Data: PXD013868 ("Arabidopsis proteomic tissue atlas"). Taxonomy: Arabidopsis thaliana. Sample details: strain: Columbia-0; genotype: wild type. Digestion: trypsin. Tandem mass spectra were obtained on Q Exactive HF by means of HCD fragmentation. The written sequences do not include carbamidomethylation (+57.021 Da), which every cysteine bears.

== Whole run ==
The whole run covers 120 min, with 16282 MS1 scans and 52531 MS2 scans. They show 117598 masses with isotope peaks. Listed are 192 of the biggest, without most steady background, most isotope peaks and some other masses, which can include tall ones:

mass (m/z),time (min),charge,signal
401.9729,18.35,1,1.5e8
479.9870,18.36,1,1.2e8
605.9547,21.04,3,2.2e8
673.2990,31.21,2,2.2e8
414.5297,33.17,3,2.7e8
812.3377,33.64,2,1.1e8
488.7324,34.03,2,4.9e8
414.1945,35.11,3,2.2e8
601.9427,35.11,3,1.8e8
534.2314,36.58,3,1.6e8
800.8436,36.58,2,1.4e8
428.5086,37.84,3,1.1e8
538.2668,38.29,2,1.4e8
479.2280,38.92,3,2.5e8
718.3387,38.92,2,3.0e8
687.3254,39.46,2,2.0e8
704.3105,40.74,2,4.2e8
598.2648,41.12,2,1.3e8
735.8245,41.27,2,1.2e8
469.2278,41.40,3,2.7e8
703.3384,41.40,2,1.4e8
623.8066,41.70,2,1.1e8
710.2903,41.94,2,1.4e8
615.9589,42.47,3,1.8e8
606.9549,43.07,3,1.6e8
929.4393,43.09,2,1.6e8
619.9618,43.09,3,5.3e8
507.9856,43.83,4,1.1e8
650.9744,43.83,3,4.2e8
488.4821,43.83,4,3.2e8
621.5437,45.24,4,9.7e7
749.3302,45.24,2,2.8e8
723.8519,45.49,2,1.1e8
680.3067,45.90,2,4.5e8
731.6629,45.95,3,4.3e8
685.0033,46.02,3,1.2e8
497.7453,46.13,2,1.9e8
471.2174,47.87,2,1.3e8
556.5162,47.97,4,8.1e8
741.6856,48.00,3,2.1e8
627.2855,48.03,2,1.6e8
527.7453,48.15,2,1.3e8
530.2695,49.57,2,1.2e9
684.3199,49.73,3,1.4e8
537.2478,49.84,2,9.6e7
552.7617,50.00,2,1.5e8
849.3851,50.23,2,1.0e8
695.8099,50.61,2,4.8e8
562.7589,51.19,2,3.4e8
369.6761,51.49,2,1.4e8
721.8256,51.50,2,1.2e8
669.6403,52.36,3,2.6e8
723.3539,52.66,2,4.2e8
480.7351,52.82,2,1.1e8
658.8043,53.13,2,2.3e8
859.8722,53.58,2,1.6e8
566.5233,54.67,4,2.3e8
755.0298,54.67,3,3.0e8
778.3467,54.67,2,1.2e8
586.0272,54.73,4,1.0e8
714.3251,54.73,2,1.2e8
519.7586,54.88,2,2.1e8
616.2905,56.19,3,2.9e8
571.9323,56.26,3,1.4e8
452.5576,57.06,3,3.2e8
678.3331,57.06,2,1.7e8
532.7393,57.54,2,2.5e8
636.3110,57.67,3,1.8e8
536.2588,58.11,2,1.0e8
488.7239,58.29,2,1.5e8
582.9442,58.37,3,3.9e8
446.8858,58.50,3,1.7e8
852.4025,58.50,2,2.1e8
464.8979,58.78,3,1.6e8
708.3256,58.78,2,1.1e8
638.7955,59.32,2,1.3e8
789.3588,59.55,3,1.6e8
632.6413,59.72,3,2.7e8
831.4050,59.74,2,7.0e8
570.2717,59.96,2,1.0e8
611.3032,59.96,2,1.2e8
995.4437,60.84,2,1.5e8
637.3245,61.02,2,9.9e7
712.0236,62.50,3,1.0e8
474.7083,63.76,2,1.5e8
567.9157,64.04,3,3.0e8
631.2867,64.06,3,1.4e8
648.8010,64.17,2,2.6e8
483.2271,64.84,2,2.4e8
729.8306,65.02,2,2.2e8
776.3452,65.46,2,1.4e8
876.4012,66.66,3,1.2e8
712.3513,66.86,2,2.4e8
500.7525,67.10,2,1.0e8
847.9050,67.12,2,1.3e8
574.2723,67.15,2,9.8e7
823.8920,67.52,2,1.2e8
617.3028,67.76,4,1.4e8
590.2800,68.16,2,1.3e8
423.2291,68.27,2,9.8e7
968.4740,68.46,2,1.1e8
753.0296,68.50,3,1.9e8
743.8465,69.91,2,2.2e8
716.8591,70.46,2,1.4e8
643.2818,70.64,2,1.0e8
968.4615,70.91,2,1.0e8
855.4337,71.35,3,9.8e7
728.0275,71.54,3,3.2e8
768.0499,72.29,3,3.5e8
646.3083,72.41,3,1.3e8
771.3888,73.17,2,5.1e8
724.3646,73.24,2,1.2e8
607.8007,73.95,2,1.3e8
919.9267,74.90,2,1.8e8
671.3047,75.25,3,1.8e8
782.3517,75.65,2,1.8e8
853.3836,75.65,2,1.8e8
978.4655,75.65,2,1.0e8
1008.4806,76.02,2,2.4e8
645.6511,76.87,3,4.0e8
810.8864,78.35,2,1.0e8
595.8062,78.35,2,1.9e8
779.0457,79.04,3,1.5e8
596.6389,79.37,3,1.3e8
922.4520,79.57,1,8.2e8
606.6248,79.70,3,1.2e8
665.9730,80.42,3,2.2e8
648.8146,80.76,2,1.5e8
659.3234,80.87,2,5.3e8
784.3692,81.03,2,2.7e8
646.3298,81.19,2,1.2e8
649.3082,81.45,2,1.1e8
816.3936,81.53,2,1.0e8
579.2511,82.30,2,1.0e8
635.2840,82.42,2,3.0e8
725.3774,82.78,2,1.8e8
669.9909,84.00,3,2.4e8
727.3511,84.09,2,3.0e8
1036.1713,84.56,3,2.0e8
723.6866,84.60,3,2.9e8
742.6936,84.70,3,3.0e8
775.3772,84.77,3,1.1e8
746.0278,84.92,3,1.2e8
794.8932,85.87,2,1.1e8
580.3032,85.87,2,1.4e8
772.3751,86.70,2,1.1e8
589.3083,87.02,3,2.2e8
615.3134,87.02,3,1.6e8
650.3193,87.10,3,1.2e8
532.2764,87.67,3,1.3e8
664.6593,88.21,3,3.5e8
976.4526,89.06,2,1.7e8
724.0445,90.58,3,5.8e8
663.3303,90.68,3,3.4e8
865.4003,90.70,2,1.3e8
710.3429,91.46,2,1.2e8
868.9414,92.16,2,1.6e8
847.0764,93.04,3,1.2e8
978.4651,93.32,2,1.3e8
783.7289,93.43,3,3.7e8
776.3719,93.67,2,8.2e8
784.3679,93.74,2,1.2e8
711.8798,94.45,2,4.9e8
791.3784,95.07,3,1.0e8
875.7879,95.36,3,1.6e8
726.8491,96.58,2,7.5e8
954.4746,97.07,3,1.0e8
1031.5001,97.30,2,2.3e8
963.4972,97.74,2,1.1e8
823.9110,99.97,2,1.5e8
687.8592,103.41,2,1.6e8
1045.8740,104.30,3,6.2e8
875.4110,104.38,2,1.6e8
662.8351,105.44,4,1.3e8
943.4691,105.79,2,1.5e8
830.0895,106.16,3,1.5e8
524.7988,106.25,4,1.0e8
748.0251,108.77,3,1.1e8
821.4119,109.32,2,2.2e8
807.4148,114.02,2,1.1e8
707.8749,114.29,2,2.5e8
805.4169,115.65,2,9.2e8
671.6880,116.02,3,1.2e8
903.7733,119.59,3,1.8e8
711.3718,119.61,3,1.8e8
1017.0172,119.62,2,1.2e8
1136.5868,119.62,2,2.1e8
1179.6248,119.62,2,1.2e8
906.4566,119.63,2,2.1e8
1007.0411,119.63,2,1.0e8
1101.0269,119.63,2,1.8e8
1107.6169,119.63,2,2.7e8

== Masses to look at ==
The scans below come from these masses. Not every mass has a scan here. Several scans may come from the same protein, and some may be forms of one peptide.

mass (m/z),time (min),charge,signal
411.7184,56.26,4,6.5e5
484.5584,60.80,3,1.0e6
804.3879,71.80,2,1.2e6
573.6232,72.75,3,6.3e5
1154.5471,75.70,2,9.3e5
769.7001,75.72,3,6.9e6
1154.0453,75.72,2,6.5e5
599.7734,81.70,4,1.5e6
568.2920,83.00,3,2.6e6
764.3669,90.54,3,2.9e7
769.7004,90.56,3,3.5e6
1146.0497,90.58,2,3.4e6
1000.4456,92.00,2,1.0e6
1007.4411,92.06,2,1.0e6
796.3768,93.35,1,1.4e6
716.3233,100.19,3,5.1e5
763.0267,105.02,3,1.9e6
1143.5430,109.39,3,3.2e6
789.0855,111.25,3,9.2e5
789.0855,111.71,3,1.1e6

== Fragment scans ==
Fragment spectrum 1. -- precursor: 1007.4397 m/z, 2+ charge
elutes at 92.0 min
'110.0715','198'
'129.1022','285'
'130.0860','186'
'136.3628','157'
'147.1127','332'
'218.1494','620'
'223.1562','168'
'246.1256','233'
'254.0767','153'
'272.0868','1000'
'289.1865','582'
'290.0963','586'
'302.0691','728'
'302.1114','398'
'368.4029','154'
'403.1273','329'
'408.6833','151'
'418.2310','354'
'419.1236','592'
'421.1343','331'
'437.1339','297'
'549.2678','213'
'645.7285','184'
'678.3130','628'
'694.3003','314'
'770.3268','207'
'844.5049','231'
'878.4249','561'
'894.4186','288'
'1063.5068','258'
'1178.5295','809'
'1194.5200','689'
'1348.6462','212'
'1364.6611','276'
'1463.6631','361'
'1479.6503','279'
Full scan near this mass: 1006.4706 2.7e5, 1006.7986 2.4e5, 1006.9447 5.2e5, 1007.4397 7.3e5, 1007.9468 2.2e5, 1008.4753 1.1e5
Explained peaks: 129.1022 y1-H2O | 130.0860 y1-NH3 | 147.1127 y1 | 218.1494 y2 | 272.0868 b3-H2O | 289.1865 y3 | 290.0963 b3 | 418.2310 y4 | 419.1236 b4-H2O | 437.1339 b4 | 549.2678 y5 | 678.3130 y6 | 878.4249 y8 | 1063.5068 y10 | 1178.5295 y11 | 1348.6462 y13 | 1463.6631 y14
Call: DSSM(ox)LDGLDNASIEMEAAK at M+1
P(correct): 0.99
Source protein: Inositol hexakisphosphate and diphosphoinositol-pentakisphosphate kinase VIP1 (VIP1, F4J8C6)

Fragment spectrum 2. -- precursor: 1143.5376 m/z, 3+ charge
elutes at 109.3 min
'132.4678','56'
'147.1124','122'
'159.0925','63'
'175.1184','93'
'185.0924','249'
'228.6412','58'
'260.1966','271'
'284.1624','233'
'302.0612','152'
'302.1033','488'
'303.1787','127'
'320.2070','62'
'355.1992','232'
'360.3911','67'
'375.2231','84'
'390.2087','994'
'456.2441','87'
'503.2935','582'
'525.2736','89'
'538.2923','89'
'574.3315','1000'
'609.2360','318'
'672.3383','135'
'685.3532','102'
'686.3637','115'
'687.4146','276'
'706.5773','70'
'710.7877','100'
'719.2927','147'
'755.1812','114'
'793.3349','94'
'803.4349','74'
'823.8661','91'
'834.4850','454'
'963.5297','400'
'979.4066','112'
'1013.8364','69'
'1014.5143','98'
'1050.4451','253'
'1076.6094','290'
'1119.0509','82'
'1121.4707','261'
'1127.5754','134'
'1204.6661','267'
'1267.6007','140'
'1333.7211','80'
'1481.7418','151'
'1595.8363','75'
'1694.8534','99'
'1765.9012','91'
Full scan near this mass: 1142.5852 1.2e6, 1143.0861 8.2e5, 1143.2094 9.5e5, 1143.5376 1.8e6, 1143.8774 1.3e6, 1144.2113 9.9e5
Explained peaks: 159.0925 imm. W | 175.1184 y1 | 185.0924 int PS | 303.1787 y2 | 390.2087 y3 | 503.2935 y4 | 574.3315 y5 | 609.2360 b6 | 687.4146 y6 | 710.7877 b15-NH3++ | 719.2927 b15++ | 793.3349 b8 | 823.8661 b17-NH3++ | 834.4850 y7 | 963.5297 y8 | 979.4066 b9 | 1050.4451 b10 | 1076.6094 y9 | 1121.4707 b11 | 1204.6661 y10 | 1333.7211 y11
Call: N(deam)GNAHNPSWAAGGDSILADSGTEQLEFIALSQR at M+1
P(correct): 0.80
Other possibilities: NGN(deam)AHNPSWAAGGDSILADSGTEQLEFIALSQR at M+1 [0.05]; NGNAHN(deam)PSWAAGGDSILADSGTEQLEFIALSQR at M+1 [0.05]
Source protein: Mannosyl-oligosaccharide 1,2-alpha-mannosidase MNS1 (MNS1, Q9C512)

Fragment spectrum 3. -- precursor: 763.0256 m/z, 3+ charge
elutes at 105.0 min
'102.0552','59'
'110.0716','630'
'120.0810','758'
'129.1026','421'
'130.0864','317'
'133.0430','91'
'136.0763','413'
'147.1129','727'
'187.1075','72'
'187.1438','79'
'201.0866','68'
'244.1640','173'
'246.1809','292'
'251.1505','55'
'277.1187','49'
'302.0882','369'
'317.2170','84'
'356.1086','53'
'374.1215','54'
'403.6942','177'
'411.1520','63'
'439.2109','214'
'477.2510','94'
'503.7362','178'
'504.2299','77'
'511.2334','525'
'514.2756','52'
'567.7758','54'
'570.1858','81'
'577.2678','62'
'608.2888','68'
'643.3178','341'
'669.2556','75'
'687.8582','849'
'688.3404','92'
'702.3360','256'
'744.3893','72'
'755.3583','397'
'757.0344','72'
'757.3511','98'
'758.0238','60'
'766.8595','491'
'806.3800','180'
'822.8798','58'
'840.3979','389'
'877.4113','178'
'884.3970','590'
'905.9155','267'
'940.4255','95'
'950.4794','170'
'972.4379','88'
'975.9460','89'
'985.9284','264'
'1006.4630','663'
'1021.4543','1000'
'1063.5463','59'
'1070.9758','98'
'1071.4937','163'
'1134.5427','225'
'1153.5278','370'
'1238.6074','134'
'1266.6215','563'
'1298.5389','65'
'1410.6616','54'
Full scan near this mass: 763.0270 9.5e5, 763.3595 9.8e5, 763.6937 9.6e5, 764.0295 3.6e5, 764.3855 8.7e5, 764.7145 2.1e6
Explained peaks: 102.0552 imm. E | 110.0716 imm. H | 120.0810 imm. F | 129.1026 y1-H2O | 130.0864 y1-NH3 | 133.0430 imm. C(cam) | 136.0763 imm. Y | 147.1129 y1 | 201.0866 int AE | 246.1809 y2 | 251.1505 int LH | 277.1187 int EF | 317.2170 y3 | 403.6942 b7++ | 439.2109 b8++ | 477.2510 y4 | 503.7362 b9++ | 511.2334 y8++ | 514.2756 b5 | 567.7758 y9++ | 577.2678 b10++ | 608.2888 y5 | 643.3178 b6 | 702.3360 b12++ | 755.3583 y6 | 757.0344 precursor-H2O+++ | 757.3511 precursor-NH3+++ | 766.8595 b13++ | 806.3800 b7 | 822.8798 y13++ | 840.3979 b14++ | 877.4113 b8 | 884.3970 y7 | 905.9155 b15++ | 985.9284 b16++ | 1006.4630 b9 | 1021.4543 y8 | 1070.9758 b18++ | 1134.5427 y9 | 1153.5278 b10 | 1266.6215 b11 | 1410.6616 y11
Call: RATGQEYAEFLHEFMCAVK
P(correct): 0.99
Source protein: NADP-dependent malic enzyme 2 (NADP-ME2, Q9LYG3)

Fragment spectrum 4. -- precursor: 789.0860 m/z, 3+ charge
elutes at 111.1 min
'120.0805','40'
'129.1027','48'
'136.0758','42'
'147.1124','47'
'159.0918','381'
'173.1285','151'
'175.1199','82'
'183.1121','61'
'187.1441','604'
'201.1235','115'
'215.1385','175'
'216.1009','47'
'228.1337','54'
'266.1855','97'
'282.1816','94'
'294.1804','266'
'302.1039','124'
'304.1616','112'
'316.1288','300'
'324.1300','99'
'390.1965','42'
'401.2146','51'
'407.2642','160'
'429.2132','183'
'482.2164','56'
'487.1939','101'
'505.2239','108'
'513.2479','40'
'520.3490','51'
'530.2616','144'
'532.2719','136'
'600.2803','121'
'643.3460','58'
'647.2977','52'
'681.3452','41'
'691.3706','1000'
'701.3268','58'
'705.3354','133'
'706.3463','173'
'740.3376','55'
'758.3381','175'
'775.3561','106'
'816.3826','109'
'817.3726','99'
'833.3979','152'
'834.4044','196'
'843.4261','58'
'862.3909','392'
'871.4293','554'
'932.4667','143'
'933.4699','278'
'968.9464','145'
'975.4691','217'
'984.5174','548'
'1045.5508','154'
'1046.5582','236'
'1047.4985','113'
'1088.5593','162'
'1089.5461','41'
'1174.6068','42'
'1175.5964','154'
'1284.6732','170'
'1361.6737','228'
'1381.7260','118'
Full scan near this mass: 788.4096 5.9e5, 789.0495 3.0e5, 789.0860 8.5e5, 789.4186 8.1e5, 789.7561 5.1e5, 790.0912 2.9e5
Explained peaks: 136.0758 imm. Y | 173.1285 int LS-CO | 175.1199 y1 | 183.1121 int LS-H2O | 187.1441 int LT-CO | 201.1235 int LS | 215.1385 int LT | 294.1804 int PPV | 304.1616 y2 | 324.1300 b3 | 407.2642 int LPPV | 487.1939 b4 | 520.3490 int PPVIL | 532.2719 y4 | 600.2803 b5 | 647.2977 y5 | 691.3706 y12++ | 701.3268 b6 | 740.3376 b7-H2O | 758.3381 b7 | 775.3561 y6 | 862.3909 y7 | 871.4293 b8 | 975.4691 y8 | 984.5174 b9 | 1088.5593 y9 | 1284.6732 y11 | 1381.7260 y12
Call: DAHYLTGLLPPVILSQDVQ(deam)ER
P(correct): 0.98
Source protein: NADP-dependent malic enzyme 2 (NADP-ME2, Q9LYG3)

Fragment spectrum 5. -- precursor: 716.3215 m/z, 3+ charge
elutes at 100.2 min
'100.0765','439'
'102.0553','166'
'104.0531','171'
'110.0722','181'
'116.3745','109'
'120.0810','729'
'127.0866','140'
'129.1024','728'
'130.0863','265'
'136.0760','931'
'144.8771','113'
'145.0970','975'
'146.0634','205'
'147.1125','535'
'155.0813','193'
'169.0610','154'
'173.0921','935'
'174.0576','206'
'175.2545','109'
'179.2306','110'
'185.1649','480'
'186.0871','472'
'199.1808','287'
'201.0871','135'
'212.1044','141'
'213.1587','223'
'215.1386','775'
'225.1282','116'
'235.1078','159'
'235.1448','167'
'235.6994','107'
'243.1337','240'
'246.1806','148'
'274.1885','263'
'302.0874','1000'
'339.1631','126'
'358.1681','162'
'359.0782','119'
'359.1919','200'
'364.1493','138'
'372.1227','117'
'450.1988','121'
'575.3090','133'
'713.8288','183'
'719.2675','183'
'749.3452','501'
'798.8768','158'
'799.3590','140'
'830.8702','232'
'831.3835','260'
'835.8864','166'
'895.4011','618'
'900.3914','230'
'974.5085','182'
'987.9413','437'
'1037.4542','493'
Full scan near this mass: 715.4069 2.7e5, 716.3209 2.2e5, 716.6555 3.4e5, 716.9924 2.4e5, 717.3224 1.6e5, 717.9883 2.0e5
Explained peaks: 102.0553 imm. E | 104.0531 imm. M | 110.0722 imm. H | 120.0810 imm. F | 129.1024 y1-H2O | 130.0863 y1-NH3 | 136.0760 imm. Y | 145.0970 a2 | 147.1125 y1 | 155.0813 b2-H2O | 173.0921 b2 | 186.0871 int GQ | 201.0871 int AE | 212.1044 b3-H2O | 235.1078 int YA | 246.1806 y2 | 358.1681 b4 | 364.1493 int EYA | 713.8288 y11++ | 749.3452 y12++ | 798.8768 y13-CH4SO++ | 830.8702 y13++ | 895.4011 y14++ | 900.3914 y7 | 987.9413 y16++ | 1037.4542 y8
Call: ATGQEYAEFLHEFM(ox)CAVK
P(correct): 0.99
Source protein: NADP-dependent malic enzyme 2 (NADP-ME2, Q9LYG3)

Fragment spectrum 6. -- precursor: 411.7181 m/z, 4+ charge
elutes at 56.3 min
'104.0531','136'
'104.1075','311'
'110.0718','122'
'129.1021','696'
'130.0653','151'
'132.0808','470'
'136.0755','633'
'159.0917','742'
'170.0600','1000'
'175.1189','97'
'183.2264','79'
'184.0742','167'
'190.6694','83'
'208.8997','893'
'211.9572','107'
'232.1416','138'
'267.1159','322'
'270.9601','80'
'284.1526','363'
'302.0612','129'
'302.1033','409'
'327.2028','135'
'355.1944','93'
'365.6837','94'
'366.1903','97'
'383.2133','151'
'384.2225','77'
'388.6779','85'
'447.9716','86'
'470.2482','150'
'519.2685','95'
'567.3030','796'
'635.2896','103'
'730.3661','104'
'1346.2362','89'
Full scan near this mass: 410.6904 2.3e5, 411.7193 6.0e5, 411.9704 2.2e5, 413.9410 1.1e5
Explained peaks: 104.0531 imm. M | 110.0718 imm. H | 136.0755 imm. Y | 159.0917 imm. W | 175.1189 y1 | 284.1526 y5++ | 327.2028 int KPT | 365.6837 y6++ | 366.1903 y3-NH3 | 383.2133 y3 | 384.2225 int KPTG | 470.2482 y4 | 567.3030 y5 | 730.3661 y6
Call: WLKPTGVMYPSHAR at M+1
P(correct): 0.90
Source protein: Protein arginine N-methyltransferase PRMT10 (PRMT10, Q9MAT5)

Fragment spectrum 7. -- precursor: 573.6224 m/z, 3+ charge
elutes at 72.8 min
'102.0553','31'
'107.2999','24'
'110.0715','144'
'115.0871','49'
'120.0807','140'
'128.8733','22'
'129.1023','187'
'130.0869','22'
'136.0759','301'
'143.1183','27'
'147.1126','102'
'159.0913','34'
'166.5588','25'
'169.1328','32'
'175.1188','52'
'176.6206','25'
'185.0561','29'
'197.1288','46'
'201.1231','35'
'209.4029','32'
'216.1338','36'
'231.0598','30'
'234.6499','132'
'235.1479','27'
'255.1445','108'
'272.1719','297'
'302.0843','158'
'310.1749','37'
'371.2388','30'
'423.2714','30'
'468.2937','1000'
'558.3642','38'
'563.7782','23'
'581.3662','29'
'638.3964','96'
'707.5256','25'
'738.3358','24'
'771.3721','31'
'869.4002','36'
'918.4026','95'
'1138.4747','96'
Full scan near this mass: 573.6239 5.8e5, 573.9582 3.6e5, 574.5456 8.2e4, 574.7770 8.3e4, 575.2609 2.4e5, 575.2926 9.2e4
Explained peaks: 102.0553 imm. E | 110.0715 imm. H | 136.0759 imm. Y | 169.1328 int PV-CO | 175.1188 y1 | 197.1288 int PV | 234.6499 y4++ | 235.1479 a2 | 255.1445 y2-NH3 | 272.1719 y2 | 371.2388 y3 | 468.2937 y4 | 638.3964 y6 | 771.3721 b6 | 918.4026 b7 | 1138.4747 b9
Call: VYEHLEM(ox)YGIPVPR
P(correct): 0.99
Source protein: Inositol hexakisphosphate and diphosphoinositol-pentakisphosphate kinase VIP1 (VIP1, F4J8C6) (or a close relative)

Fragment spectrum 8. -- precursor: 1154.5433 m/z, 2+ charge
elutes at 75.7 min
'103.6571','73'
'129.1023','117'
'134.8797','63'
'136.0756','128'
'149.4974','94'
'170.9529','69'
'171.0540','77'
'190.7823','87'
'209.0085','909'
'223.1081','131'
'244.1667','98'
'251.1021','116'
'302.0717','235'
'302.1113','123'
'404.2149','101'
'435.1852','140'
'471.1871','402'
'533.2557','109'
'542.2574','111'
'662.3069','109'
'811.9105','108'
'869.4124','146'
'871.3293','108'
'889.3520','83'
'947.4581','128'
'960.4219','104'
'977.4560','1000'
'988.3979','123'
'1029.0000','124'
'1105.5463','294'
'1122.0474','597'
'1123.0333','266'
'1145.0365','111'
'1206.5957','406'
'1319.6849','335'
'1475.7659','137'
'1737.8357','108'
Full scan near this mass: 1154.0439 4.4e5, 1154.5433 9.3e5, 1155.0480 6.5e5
Explained peaks: 129.1023 y1-H2O | 136.0756 imm. Y | 223.1081 a2 | 251.1021 b2 | 404.2149 y3 | 435.1852 int YGVD | 471.1871 b4 | 533.2557 y4 | 662.3069 y5 | 811.9105 y14++ | 869.4124 y15++ | 871.3293 b8-H2O | 889.3520 b8 | 947.4581 y17++ | 960.4219 y8-NH3 | 977.4560 y8 | 988.3979 b9 | 1029.0000 y18++ | 1105.5463 y9 | 1122.0474 precursor-CH4SO++ | 1145.0365 precursor-H2O++ | 1206.5957 y10 | 1319.6849 y11 | 1475.7659 y13 | 1737.8357 y15
Call: SYYGVDM(ox)GVLTKPFAEEQEK at M+1
P(correct): 0.99
Source protein: Protein arginine N-methyltransferase PRMT10 (PRMT10, Q9MAT5)

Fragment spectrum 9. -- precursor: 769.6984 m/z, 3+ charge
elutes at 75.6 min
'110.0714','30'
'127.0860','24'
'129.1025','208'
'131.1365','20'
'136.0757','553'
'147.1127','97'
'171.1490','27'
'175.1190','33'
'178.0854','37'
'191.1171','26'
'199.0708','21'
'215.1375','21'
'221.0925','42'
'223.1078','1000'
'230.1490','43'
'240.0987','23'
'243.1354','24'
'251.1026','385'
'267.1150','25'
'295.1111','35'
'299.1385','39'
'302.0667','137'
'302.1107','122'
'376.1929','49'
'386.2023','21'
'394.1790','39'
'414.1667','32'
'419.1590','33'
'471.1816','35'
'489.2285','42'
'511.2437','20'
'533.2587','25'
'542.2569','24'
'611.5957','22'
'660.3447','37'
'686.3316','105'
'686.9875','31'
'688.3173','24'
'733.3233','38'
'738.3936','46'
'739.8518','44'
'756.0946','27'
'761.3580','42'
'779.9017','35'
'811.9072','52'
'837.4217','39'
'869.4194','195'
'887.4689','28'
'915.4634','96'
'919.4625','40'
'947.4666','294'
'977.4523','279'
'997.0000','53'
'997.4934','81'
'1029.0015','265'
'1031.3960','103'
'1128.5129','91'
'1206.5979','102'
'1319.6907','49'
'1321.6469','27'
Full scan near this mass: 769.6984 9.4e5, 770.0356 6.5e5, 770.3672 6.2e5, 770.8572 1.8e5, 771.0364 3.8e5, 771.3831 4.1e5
Explained peaks: 129.1025 y1-H2O | 136.0757 imm. Y | 147.1127 y1 | 215.1375 int LT | 221.0925 int YG | 223.1078 a2 | 230.1490 int TK | 251.1026 b2 | 386.2023 y3-H2O | 414.1667 b3 | 419.1590 int GVDM(ox) | 471.1816 b4 | 489.2285 y8++ | 533.2587 y4 | 660.3447 y11++ | 686.3316 y18+++ | 733.3233 y6 | 738.3936 y13++ | 811.9072 y14++ | 837.4217 y15-CH4SO++ | 869.4194 y15++ | 915.4634 y17-CH4SO++ | 947.4666 y17++ | 977.4523 y8 | 997.0000 y18-CH4SO++ | 997.4934 y18-CH4SO++ isotope | 1029.0015 y18++ | 1206.5979 y10 | 1319.6907 y11
Call: SYYGVDM(ox)GVLTKPFAEEQEK
P(correct): 0.99
Source protein: Protein arginine N-methyltransferase PRMT10 (PRMT10, Q9MAT5)

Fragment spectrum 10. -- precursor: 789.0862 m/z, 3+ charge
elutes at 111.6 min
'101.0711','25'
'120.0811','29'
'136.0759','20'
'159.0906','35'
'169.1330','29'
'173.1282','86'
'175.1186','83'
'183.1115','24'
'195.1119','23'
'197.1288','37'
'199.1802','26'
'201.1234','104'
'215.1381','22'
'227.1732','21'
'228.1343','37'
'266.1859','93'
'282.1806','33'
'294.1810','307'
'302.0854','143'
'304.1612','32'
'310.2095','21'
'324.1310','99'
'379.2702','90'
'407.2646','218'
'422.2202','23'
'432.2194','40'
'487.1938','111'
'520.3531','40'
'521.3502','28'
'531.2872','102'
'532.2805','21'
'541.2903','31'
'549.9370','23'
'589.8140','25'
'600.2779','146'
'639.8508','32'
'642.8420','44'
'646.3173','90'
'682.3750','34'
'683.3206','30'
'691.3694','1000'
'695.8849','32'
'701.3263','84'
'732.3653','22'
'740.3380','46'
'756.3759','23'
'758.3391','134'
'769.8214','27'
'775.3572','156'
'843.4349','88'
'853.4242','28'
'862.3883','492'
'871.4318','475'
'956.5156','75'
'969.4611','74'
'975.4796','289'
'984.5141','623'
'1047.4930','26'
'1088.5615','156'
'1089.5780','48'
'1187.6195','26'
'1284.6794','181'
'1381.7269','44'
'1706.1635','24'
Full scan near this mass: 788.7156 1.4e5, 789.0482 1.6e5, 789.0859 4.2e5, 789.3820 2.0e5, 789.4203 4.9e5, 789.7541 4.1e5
Same precursor as scan 4. A modification may sit on another residue here, which would move the fragments between the two sites. Shared peaks include that scan's y2, y6, y7, y8, y9, y11, y12 and y12++.
Explained peaks: 101.0711 imm. Q | 136.0759 imm. Y | 169.1330 int PV-CO | 173.1282 int LS-CO | 175.1186 y1 | 183.1115 int LS-H2O | 195.1119 int PP | 197.1288 int PV | 199.1802 int LL-CO | 201.1234 int LS | 215.1381 int LT | 227.1732 int LL | 228.1343 int VQ | 294.1810 int PPV | 304.1612 y2 | 310.2095 int PVI | 324.1310 b3 | 407.2646 int LPPV | 432.2194 y3 | 487.1938 b4 | 520.3531 int PPVIL | 531.2872 y4 | 532.2805 b10-H2O++ | 541.2903 b10++ | 589.8140 b11++ | 600.2779 b5 | 642.8420 y11++ | 646.3173 y5 | 683.3206 b6-H2O | 691.3694 y12++ | 695.8849 b13++ | 701.3263 b6 | 740.3380 b7-H2O | 758.3391 b7 | 775.3572 y6 | 843.4349 a8 | 853.4242 b8-H2O | 862.3883 y7 | 871.4318 b8 | 956.5156 a9 | 975.4796 y8 | 984.5141 b9 | 1088.5615 y9 | 1187.6195 y10 | 1284.6794 y11 | 1381.7269 y12
Call: DAHYLTGLLPPVILSQ(deam)DVQER
P(correct): 0.99
Source protein: NADP-dependent malic enzyme 2 (NADP-ME2, Q9LYG3)

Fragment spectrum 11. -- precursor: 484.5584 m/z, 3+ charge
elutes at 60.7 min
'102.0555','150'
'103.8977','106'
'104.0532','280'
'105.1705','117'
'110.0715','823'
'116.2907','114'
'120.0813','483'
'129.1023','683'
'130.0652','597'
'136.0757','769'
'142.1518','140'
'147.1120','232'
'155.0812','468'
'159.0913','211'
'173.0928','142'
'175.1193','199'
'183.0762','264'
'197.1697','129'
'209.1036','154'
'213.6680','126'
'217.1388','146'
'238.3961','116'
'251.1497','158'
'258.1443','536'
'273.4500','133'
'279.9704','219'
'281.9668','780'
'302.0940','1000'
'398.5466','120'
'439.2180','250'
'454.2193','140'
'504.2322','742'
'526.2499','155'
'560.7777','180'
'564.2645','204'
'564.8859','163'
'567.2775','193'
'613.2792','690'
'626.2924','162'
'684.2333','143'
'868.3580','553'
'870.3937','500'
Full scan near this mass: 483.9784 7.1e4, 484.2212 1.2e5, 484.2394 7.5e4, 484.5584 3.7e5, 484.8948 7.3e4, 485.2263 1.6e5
Explained peaks: 102.0555 a1 | 104.0532 imm. M | 110.0715 imm. H | 129.1023 y1-H2O | 136.0757 imm. Y | 147.1120 y1 | 159.0913 imm. W | 173.0928 a2 | 183.0762 b2-H2O | 209.1036 int HA | 251.1497 int IH | 258.1443 y2-H2O | 439.2180 y3 | 504.2322 y8++ | 526.2499 y4 | 560.7777 y9++ | 564.2645 b5-H2O | 613.2792 y5 | 626.2924 y10++ | 870.3937 y7
Call: EAMIHAWSSYEK
P(correct): 0.99
Source protein: Mannosyl-oligosaccharide 1,2-alpha-mannosidase MNS1 (MNS1, Q9C512)

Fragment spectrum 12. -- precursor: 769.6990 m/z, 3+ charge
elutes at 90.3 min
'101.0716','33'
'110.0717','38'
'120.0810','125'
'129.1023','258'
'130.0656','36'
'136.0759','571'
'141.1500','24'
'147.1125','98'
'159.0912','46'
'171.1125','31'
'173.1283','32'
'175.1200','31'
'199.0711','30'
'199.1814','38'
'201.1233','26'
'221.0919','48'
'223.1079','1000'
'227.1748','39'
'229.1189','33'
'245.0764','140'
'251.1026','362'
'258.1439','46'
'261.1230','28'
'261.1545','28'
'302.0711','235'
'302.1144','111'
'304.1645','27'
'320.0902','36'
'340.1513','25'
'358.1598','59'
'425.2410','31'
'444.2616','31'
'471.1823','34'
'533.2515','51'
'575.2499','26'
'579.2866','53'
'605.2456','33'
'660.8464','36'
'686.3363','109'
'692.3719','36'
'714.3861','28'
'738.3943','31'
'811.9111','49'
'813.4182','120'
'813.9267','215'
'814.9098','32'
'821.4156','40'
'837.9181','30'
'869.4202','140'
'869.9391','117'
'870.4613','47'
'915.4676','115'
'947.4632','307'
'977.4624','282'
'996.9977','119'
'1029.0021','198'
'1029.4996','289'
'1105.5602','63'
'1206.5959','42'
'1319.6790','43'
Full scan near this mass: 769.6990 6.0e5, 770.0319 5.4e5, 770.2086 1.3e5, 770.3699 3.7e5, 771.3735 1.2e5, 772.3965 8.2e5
Same precursor as scan 9, but 15 min later. The peaks in common include that scan's y10, y11, y13++, y14++, y15++, y17++, y18++ and y18+++.
Explained peaks: 101.0716 imm. Q | 120.0810 imm. F | 129.1023 y1-H2O | 130.0656 y2-NH3++ | 136.0759 imm. Y | 147.1125 y1 | 221.0919 int YG | 223.1079 a2 | 251.1026 b2 | 258.1439 y2-H2O | 320.0902 int DM(ox)G | 358.1598 y6-H2O++ | 444.2616 int KPFA | 471.1823 b4 | 533.2515 y4 | 686.3363 y18+++ | 738.3943 y13++ | 811.9111 y14++ | 869.4202 y15++ | 915.4676 y17-CH4SO++ | 947.4632 y17++ | 977.4624 y8 | 996.9977 y18-CH4SO++ | 1029.0021 y18++ | 1029.4996 y18++ isotope | 1105.5602 y9 | 1206.5959 y10 | 1319.6790 y11
Call: SYYGVDM(ox)GVLTKPFAEEQEK
P(correct): 0.99
Source protein: Protein arginine N-methyltransferase PRMT10 (PRMT10, Q9MAT5)

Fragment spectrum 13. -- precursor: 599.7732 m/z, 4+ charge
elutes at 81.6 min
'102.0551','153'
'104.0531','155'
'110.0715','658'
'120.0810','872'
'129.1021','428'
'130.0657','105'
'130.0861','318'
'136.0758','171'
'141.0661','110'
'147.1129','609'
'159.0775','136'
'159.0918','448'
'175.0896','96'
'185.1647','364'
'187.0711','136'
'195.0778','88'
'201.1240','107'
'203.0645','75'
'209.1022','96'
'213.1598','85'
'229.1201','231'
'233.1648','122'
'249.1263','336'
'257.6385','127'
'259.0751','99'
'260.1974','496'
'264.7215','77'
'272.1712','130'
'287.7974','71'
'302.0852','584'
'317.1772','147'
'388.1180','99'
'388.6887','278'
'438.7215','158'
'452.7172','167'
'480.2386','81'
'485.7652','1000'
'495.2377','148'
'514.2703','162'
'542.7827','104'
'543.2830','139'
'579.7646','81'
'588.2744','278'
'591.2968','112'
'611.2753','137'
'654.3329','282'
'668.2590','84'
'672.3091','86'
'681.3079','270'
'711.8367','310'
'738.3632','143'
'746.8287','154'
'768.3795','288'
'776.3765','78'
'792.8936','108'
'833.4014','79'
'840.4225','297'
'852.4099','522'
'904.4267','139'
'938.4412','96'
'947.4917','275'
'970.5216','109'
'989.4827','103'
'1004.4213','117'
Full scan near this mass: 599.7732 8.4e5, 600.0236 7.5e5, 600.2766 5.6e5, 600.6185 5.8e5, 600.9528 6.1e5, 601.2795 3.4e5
Explained peaks: 102.0551 imm. E | 104.0531 imm. M | 110.0715 imm. H | 120.0810 imm. F | 129.1021 y1-H2O | 130.0861 y1-NH3 | 147.1129 y1 | 159.0775 int AD-CO | 159.0918 imm. W | 187.0711 int AD | 203.0645 int SD | 249.1263 b4-NH3++ | 257.6385 b4++ | 260.1974 y2 | 388.6887 b6++ | 452.7172 b8++ | 495.2377 y8++ | 514.2703 b4 | 579.7646 y9-NH3++ | 588.2744 y9++ | 591.2968 y5 | 611.2753 b11++ | 672.3091 y11-H2O++ | 681.3079 y11++ | 738.3632 y6 | 746.8287 y12++ | 776.3765 b6 | 833.4014 b7 | 852.4099 y7 | 904.4267 b8 | 989.4827 y8 | 1004.4213 b17++
Call: KRNDFDGAMADWHNFSDEIK
P(correct): 0.99
Source protein: Protein arginine N-methyltransferase PRMT10 (PRMT10, Q9MAT5)

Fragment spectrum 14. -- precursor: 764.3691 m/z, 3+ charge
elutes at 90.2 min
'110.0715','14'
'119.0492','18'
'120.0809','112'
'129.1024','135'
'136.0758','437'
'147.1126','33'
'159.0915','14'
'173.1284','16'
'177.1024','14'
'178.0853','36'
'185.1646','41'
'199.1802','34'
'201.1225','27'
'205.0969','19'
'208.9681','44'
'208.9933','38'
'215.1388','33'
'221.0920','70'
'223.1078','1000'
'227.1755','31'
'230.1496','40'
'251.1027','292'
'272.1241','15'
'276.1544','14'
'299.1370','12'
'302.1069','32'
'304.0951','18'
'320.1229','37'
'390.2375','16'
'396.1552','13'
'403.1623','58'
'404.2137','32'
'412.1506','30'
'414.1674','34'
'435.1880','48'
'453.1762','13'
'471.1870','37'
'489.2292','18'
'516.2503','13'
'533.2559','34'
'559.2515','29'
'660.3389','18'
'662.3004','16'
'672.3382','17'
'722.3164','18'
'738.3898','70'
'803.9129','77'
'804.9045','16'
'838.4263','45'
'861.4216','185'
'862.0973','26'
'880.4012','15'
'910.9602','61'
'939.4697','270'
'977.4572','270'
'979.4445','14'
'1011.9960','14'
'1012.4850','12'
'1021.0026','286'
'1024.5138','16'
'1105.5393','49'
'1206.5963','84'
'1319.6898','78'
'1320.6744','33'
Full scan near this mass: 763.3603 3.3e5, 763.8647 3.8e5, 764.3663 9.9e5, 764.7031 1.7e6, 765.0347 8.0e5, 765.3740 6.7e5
Compared with scan 9, the neutral mass is about 15.99 Da lighter. Shared peaks include that scan's y1, y4, y8, y8++, y10, y11, y11++ and y13++. Shifted by that mass, divided by the ion's charge: scan 9's y14++ to 803.9129, y15++ to 861.4216, y17++ to 939.4697, y18++ to 1021.0026.
Explained peaks: 120.0809 imm. F | 129.1024 y1-H2O | 136.0758 imm. Y | 147.1126 y1 | 215.1388 int LT | 221.0920 int YG | 223.1078 a2 | 230.1496 int TK | 251.1027 b2 | 272.1241 int GVD | 276.1544 y2 | 304.0951 int DMG | 396.1552 b3-H2O | 403.1623 int GVDM | 404.2137 y3 | 414.1674 b3 | 435.1880 int YGVD | 453.1762 b4-H2O | 471.1870 b4 | 489.2292 y8++ | 533.2559 y4 | 660.3389 y11++ | 662.3004 y5 | 738.3898 y13++ | 803.9129 y14++ | 861.4216 y15++ | 880.4012 y7 | 910.9602 y16++ | 939.4697 y17++ | 977.4572 y8 | 1011.9960 y18-H2O++ | 1012.4850 y18-NH3++ | 1021.0026 y18++ | 1105.5393 y9 | 1206.5963 y10 | 1319.6898 y11
Call: SYYGVDMGVLTKPFAEEQEK
P(correct): 0.99
Source protein: Protein arginine N-methyltransferase PRMT10 (PRMT10, Q9MAT5)

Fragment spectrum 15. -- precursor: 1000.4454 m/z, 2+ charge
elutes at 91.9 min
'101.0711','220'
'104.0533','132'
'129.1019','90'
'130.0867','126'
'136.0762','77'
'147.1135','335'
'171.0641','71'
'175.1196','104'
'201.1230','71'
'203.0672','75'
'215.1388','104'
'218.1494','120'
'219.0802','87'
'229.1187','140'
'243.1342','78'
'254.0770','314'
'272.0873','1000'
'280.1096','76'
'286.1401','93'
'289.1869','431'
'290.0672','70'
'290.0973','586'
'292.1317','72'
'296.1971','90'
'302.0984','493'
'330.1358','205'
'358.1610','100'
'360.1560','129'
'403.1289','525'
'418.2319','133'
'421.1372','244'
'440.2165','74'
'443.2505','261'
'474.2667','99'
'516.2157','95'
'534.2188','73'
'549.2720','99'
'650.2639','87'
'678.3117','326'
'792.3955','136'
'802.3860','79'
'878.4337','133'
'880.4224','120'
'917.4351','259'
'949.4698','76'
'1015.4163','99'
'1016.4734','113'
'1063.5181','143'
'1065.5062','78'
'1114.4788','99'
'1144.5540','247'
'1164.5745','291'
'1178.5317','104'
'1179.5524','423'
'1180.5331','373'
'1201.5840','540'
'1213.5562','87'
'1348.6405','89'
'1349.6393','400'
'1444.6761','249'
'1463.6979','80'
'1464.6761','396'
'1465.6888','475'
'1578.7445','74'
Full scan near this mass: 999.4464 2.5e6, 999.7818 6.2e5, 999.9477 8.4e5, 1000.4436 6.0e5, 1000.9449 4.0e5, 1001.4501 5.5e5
Explained peaks: 104.0533 imm. M | 129.1019 y1-H2O | 130.0867 y1-NH3 | 147.1135 y1 | 201.1230 y2-NH3 | 203.0672 b2 | 218.1494 y2 | 272.0873 b3-H2O | 286.1401 int LDG | 289.1869 y3 | 290.0973 b3 | 360.1560 int MLD | 403.1289 b4-H2O | 418.2319 y4 | 421.1372 b4 | 516.2157 b5-H2O | 534.2188 b5 | 549.2720 y5 | 678.3117 y6 | 878.4337 y8 | 949.4698 y9 | 1063.5181 y10 | 1178.5317 y11 | 1348.6405 y13 | 1349.6393 y13 isotope
Call: DSSMLDGLDNASIEMEAAK at M+3
P(correct): 0.95
Source protein: Inositol hexakisphosphate and diphosphoinositol-pentakisphosphate kinase VIP1 (VIP1, F4J8C6)

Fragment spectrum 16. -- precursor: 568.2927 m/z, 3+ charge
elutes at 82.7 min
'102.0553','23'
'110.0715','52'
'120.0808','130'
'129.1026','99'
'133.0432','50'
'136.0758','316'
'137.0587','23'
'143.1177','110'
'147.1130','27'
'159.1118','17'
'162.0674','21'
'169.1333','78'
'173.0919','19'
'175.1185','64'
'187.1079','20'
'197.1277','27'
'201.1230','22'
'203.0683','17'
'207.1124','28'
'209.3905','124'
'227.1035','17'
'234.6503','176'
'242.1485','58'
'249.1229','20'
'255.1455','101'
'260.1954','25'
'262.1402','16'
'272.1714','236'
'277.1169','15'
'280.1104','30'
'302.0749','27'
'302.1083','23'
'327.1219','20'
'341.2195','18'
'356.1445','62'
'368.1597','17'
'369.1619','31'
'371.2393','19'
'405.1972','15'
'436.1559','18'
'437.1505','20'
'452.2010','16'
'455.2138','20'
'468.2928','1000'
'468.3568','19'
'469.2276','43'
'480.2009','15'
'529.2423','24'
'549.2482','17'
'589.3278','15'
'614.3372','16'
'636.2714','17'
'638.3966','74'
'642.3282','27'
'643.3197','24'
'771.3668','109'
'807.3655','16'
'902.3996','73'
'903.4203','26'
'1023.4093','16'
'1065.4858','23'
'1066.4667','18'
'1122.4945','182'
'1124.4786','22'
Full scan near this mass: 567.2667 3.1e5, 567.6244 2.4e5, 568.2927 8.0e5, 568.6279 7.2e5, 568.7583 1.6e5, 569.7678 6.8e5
Against scan 7, this peptide measures about 15.99 Da lighter. Recurring here: that scan's b6, y1, y2, y3, y4, y4++ and y6. Moved by the same mass: scan 7's b7 to 902.3996, b9 to 1122.4945.
Explained peaks: 102.0553 imm. E | 110.0715 imm. H | 136.0758 imm. Y | 169.1333 int PV-CO | 175.1185 y1 | 197.1277 int PV | 234.6503 y4++ | 255.1455 y2-NH3 | 272.1714 y2 | 371.2393 y3 | 468.2928 y4 | 529.2423 b4 | 638.3966 y6 | 642.3282 b5 | 771.3668 b6 | 902.3996 b7 | 1065.4858 b8 | 1122.4945 b9
Call: VYEHLEMYGIPVPR
P(correct): 0.99
Source protein: Inositol hexakisphosphate and diphosphoinositol-pentakisphosphate kinase VIP1 (VIP1, F4J8C6) (or a close relative)

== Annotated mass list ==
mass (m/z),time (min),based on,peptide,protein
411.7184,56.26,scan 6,WLKPTGVMYPSHAR at M+1,PRMT10
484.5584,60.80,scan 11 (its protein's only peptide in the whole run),EAMIHAWSSYEK,MNS1 (rests on one peptide)
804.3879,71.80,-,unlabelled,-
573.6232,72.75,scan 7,VYEHLEM(ox)YGIPVPR,VIP1 (or a close relative)
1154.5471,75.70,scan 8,SYYGVDM(ox)GVLTKPFAEEQEK at M+1,PRMT10
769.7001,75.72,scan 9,SYYGVDM(ox)GVLTKPFAEEQEK,PRMT10
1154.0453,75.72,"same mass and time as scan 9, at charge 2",SYYGVDM(ox)GVLTKPFAEEQEK,PRMT10
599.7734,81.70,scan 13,KRNDFDGAMADWHNFSDEIK,PRMT10
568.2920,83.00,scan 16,VYEHLEMYGIPVPR,VIP1 (or a close relative)
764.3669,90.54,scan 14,SYYGVDMGVLTKPFAEEQEK,PRMT10
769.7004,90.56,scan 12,SYYGVDM(ox)GVLTKPFAEEQEK,PRMT10
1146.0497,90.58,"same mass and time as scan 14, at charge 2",SYYGVDMGVLTKPFAEEQEK,PRMT10
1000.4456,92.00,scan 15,DSSMLDGLDNASIEMEAAK at M+3,VIP1
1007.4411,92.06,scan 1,DSSM(ox)LDGLDNASIEMEAAK at M+1,VIP1
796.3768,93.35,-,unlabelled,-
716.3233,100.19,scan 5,ATGQEYAEFLHEFM(ox)CAVK,NADP-ME2
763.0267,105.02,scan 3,RATGQEYAEFLHEFMCAVK,NADP-ME2
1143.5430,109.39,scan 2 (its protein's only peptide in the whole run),N(deam)GNAHNPSWAAGGDSILADSGTEQLEFIALSQR at M+1 (uncertain),MNS1 (rests on one peptide)
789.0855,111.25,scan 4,DAHYLTGLLPPVILSQDVQ(deam)ER,NADP-ME2
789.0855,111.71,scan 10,DAHYLTGLLPPVILSQ(deam)DVQER,NADP-ME2

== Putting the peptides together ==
- Scans 1, 7, 15 and 16: 2 peptides of Inositol hexakisphosphate and diphosphoinositol-pentakisphosphate kinase VIP1 (VIP1, F4J8C6). These scans cover residues 107-120 and 580-598 of its 1050 residues. 1 of the peptides could also come from a close relative.
- Scans 2 and 11: 2 peptides of Mannosyl-oligosaccharide 1,2-alpha-mannosidase MNS1 (MNS1, Q9C512). These scans cover residues 103-114 and 230-262 of its 560 residues.
- Scans 3, 4, 5 and 10: 3 peptides of NADP-dependent malic enzyme 2 (NADP-ME2, Q9LYG3). These scans cover residues 70-90 and 249-267 of its 588 residues.
- Scans 6, 8, 9, 12, 13 and 14: 3 peptides of Protein arginine N-methyltransferase PRMT10 (PRMT10, Q9MAT5). These scans cover residues 165-178 and 192-231 of its 383 residues.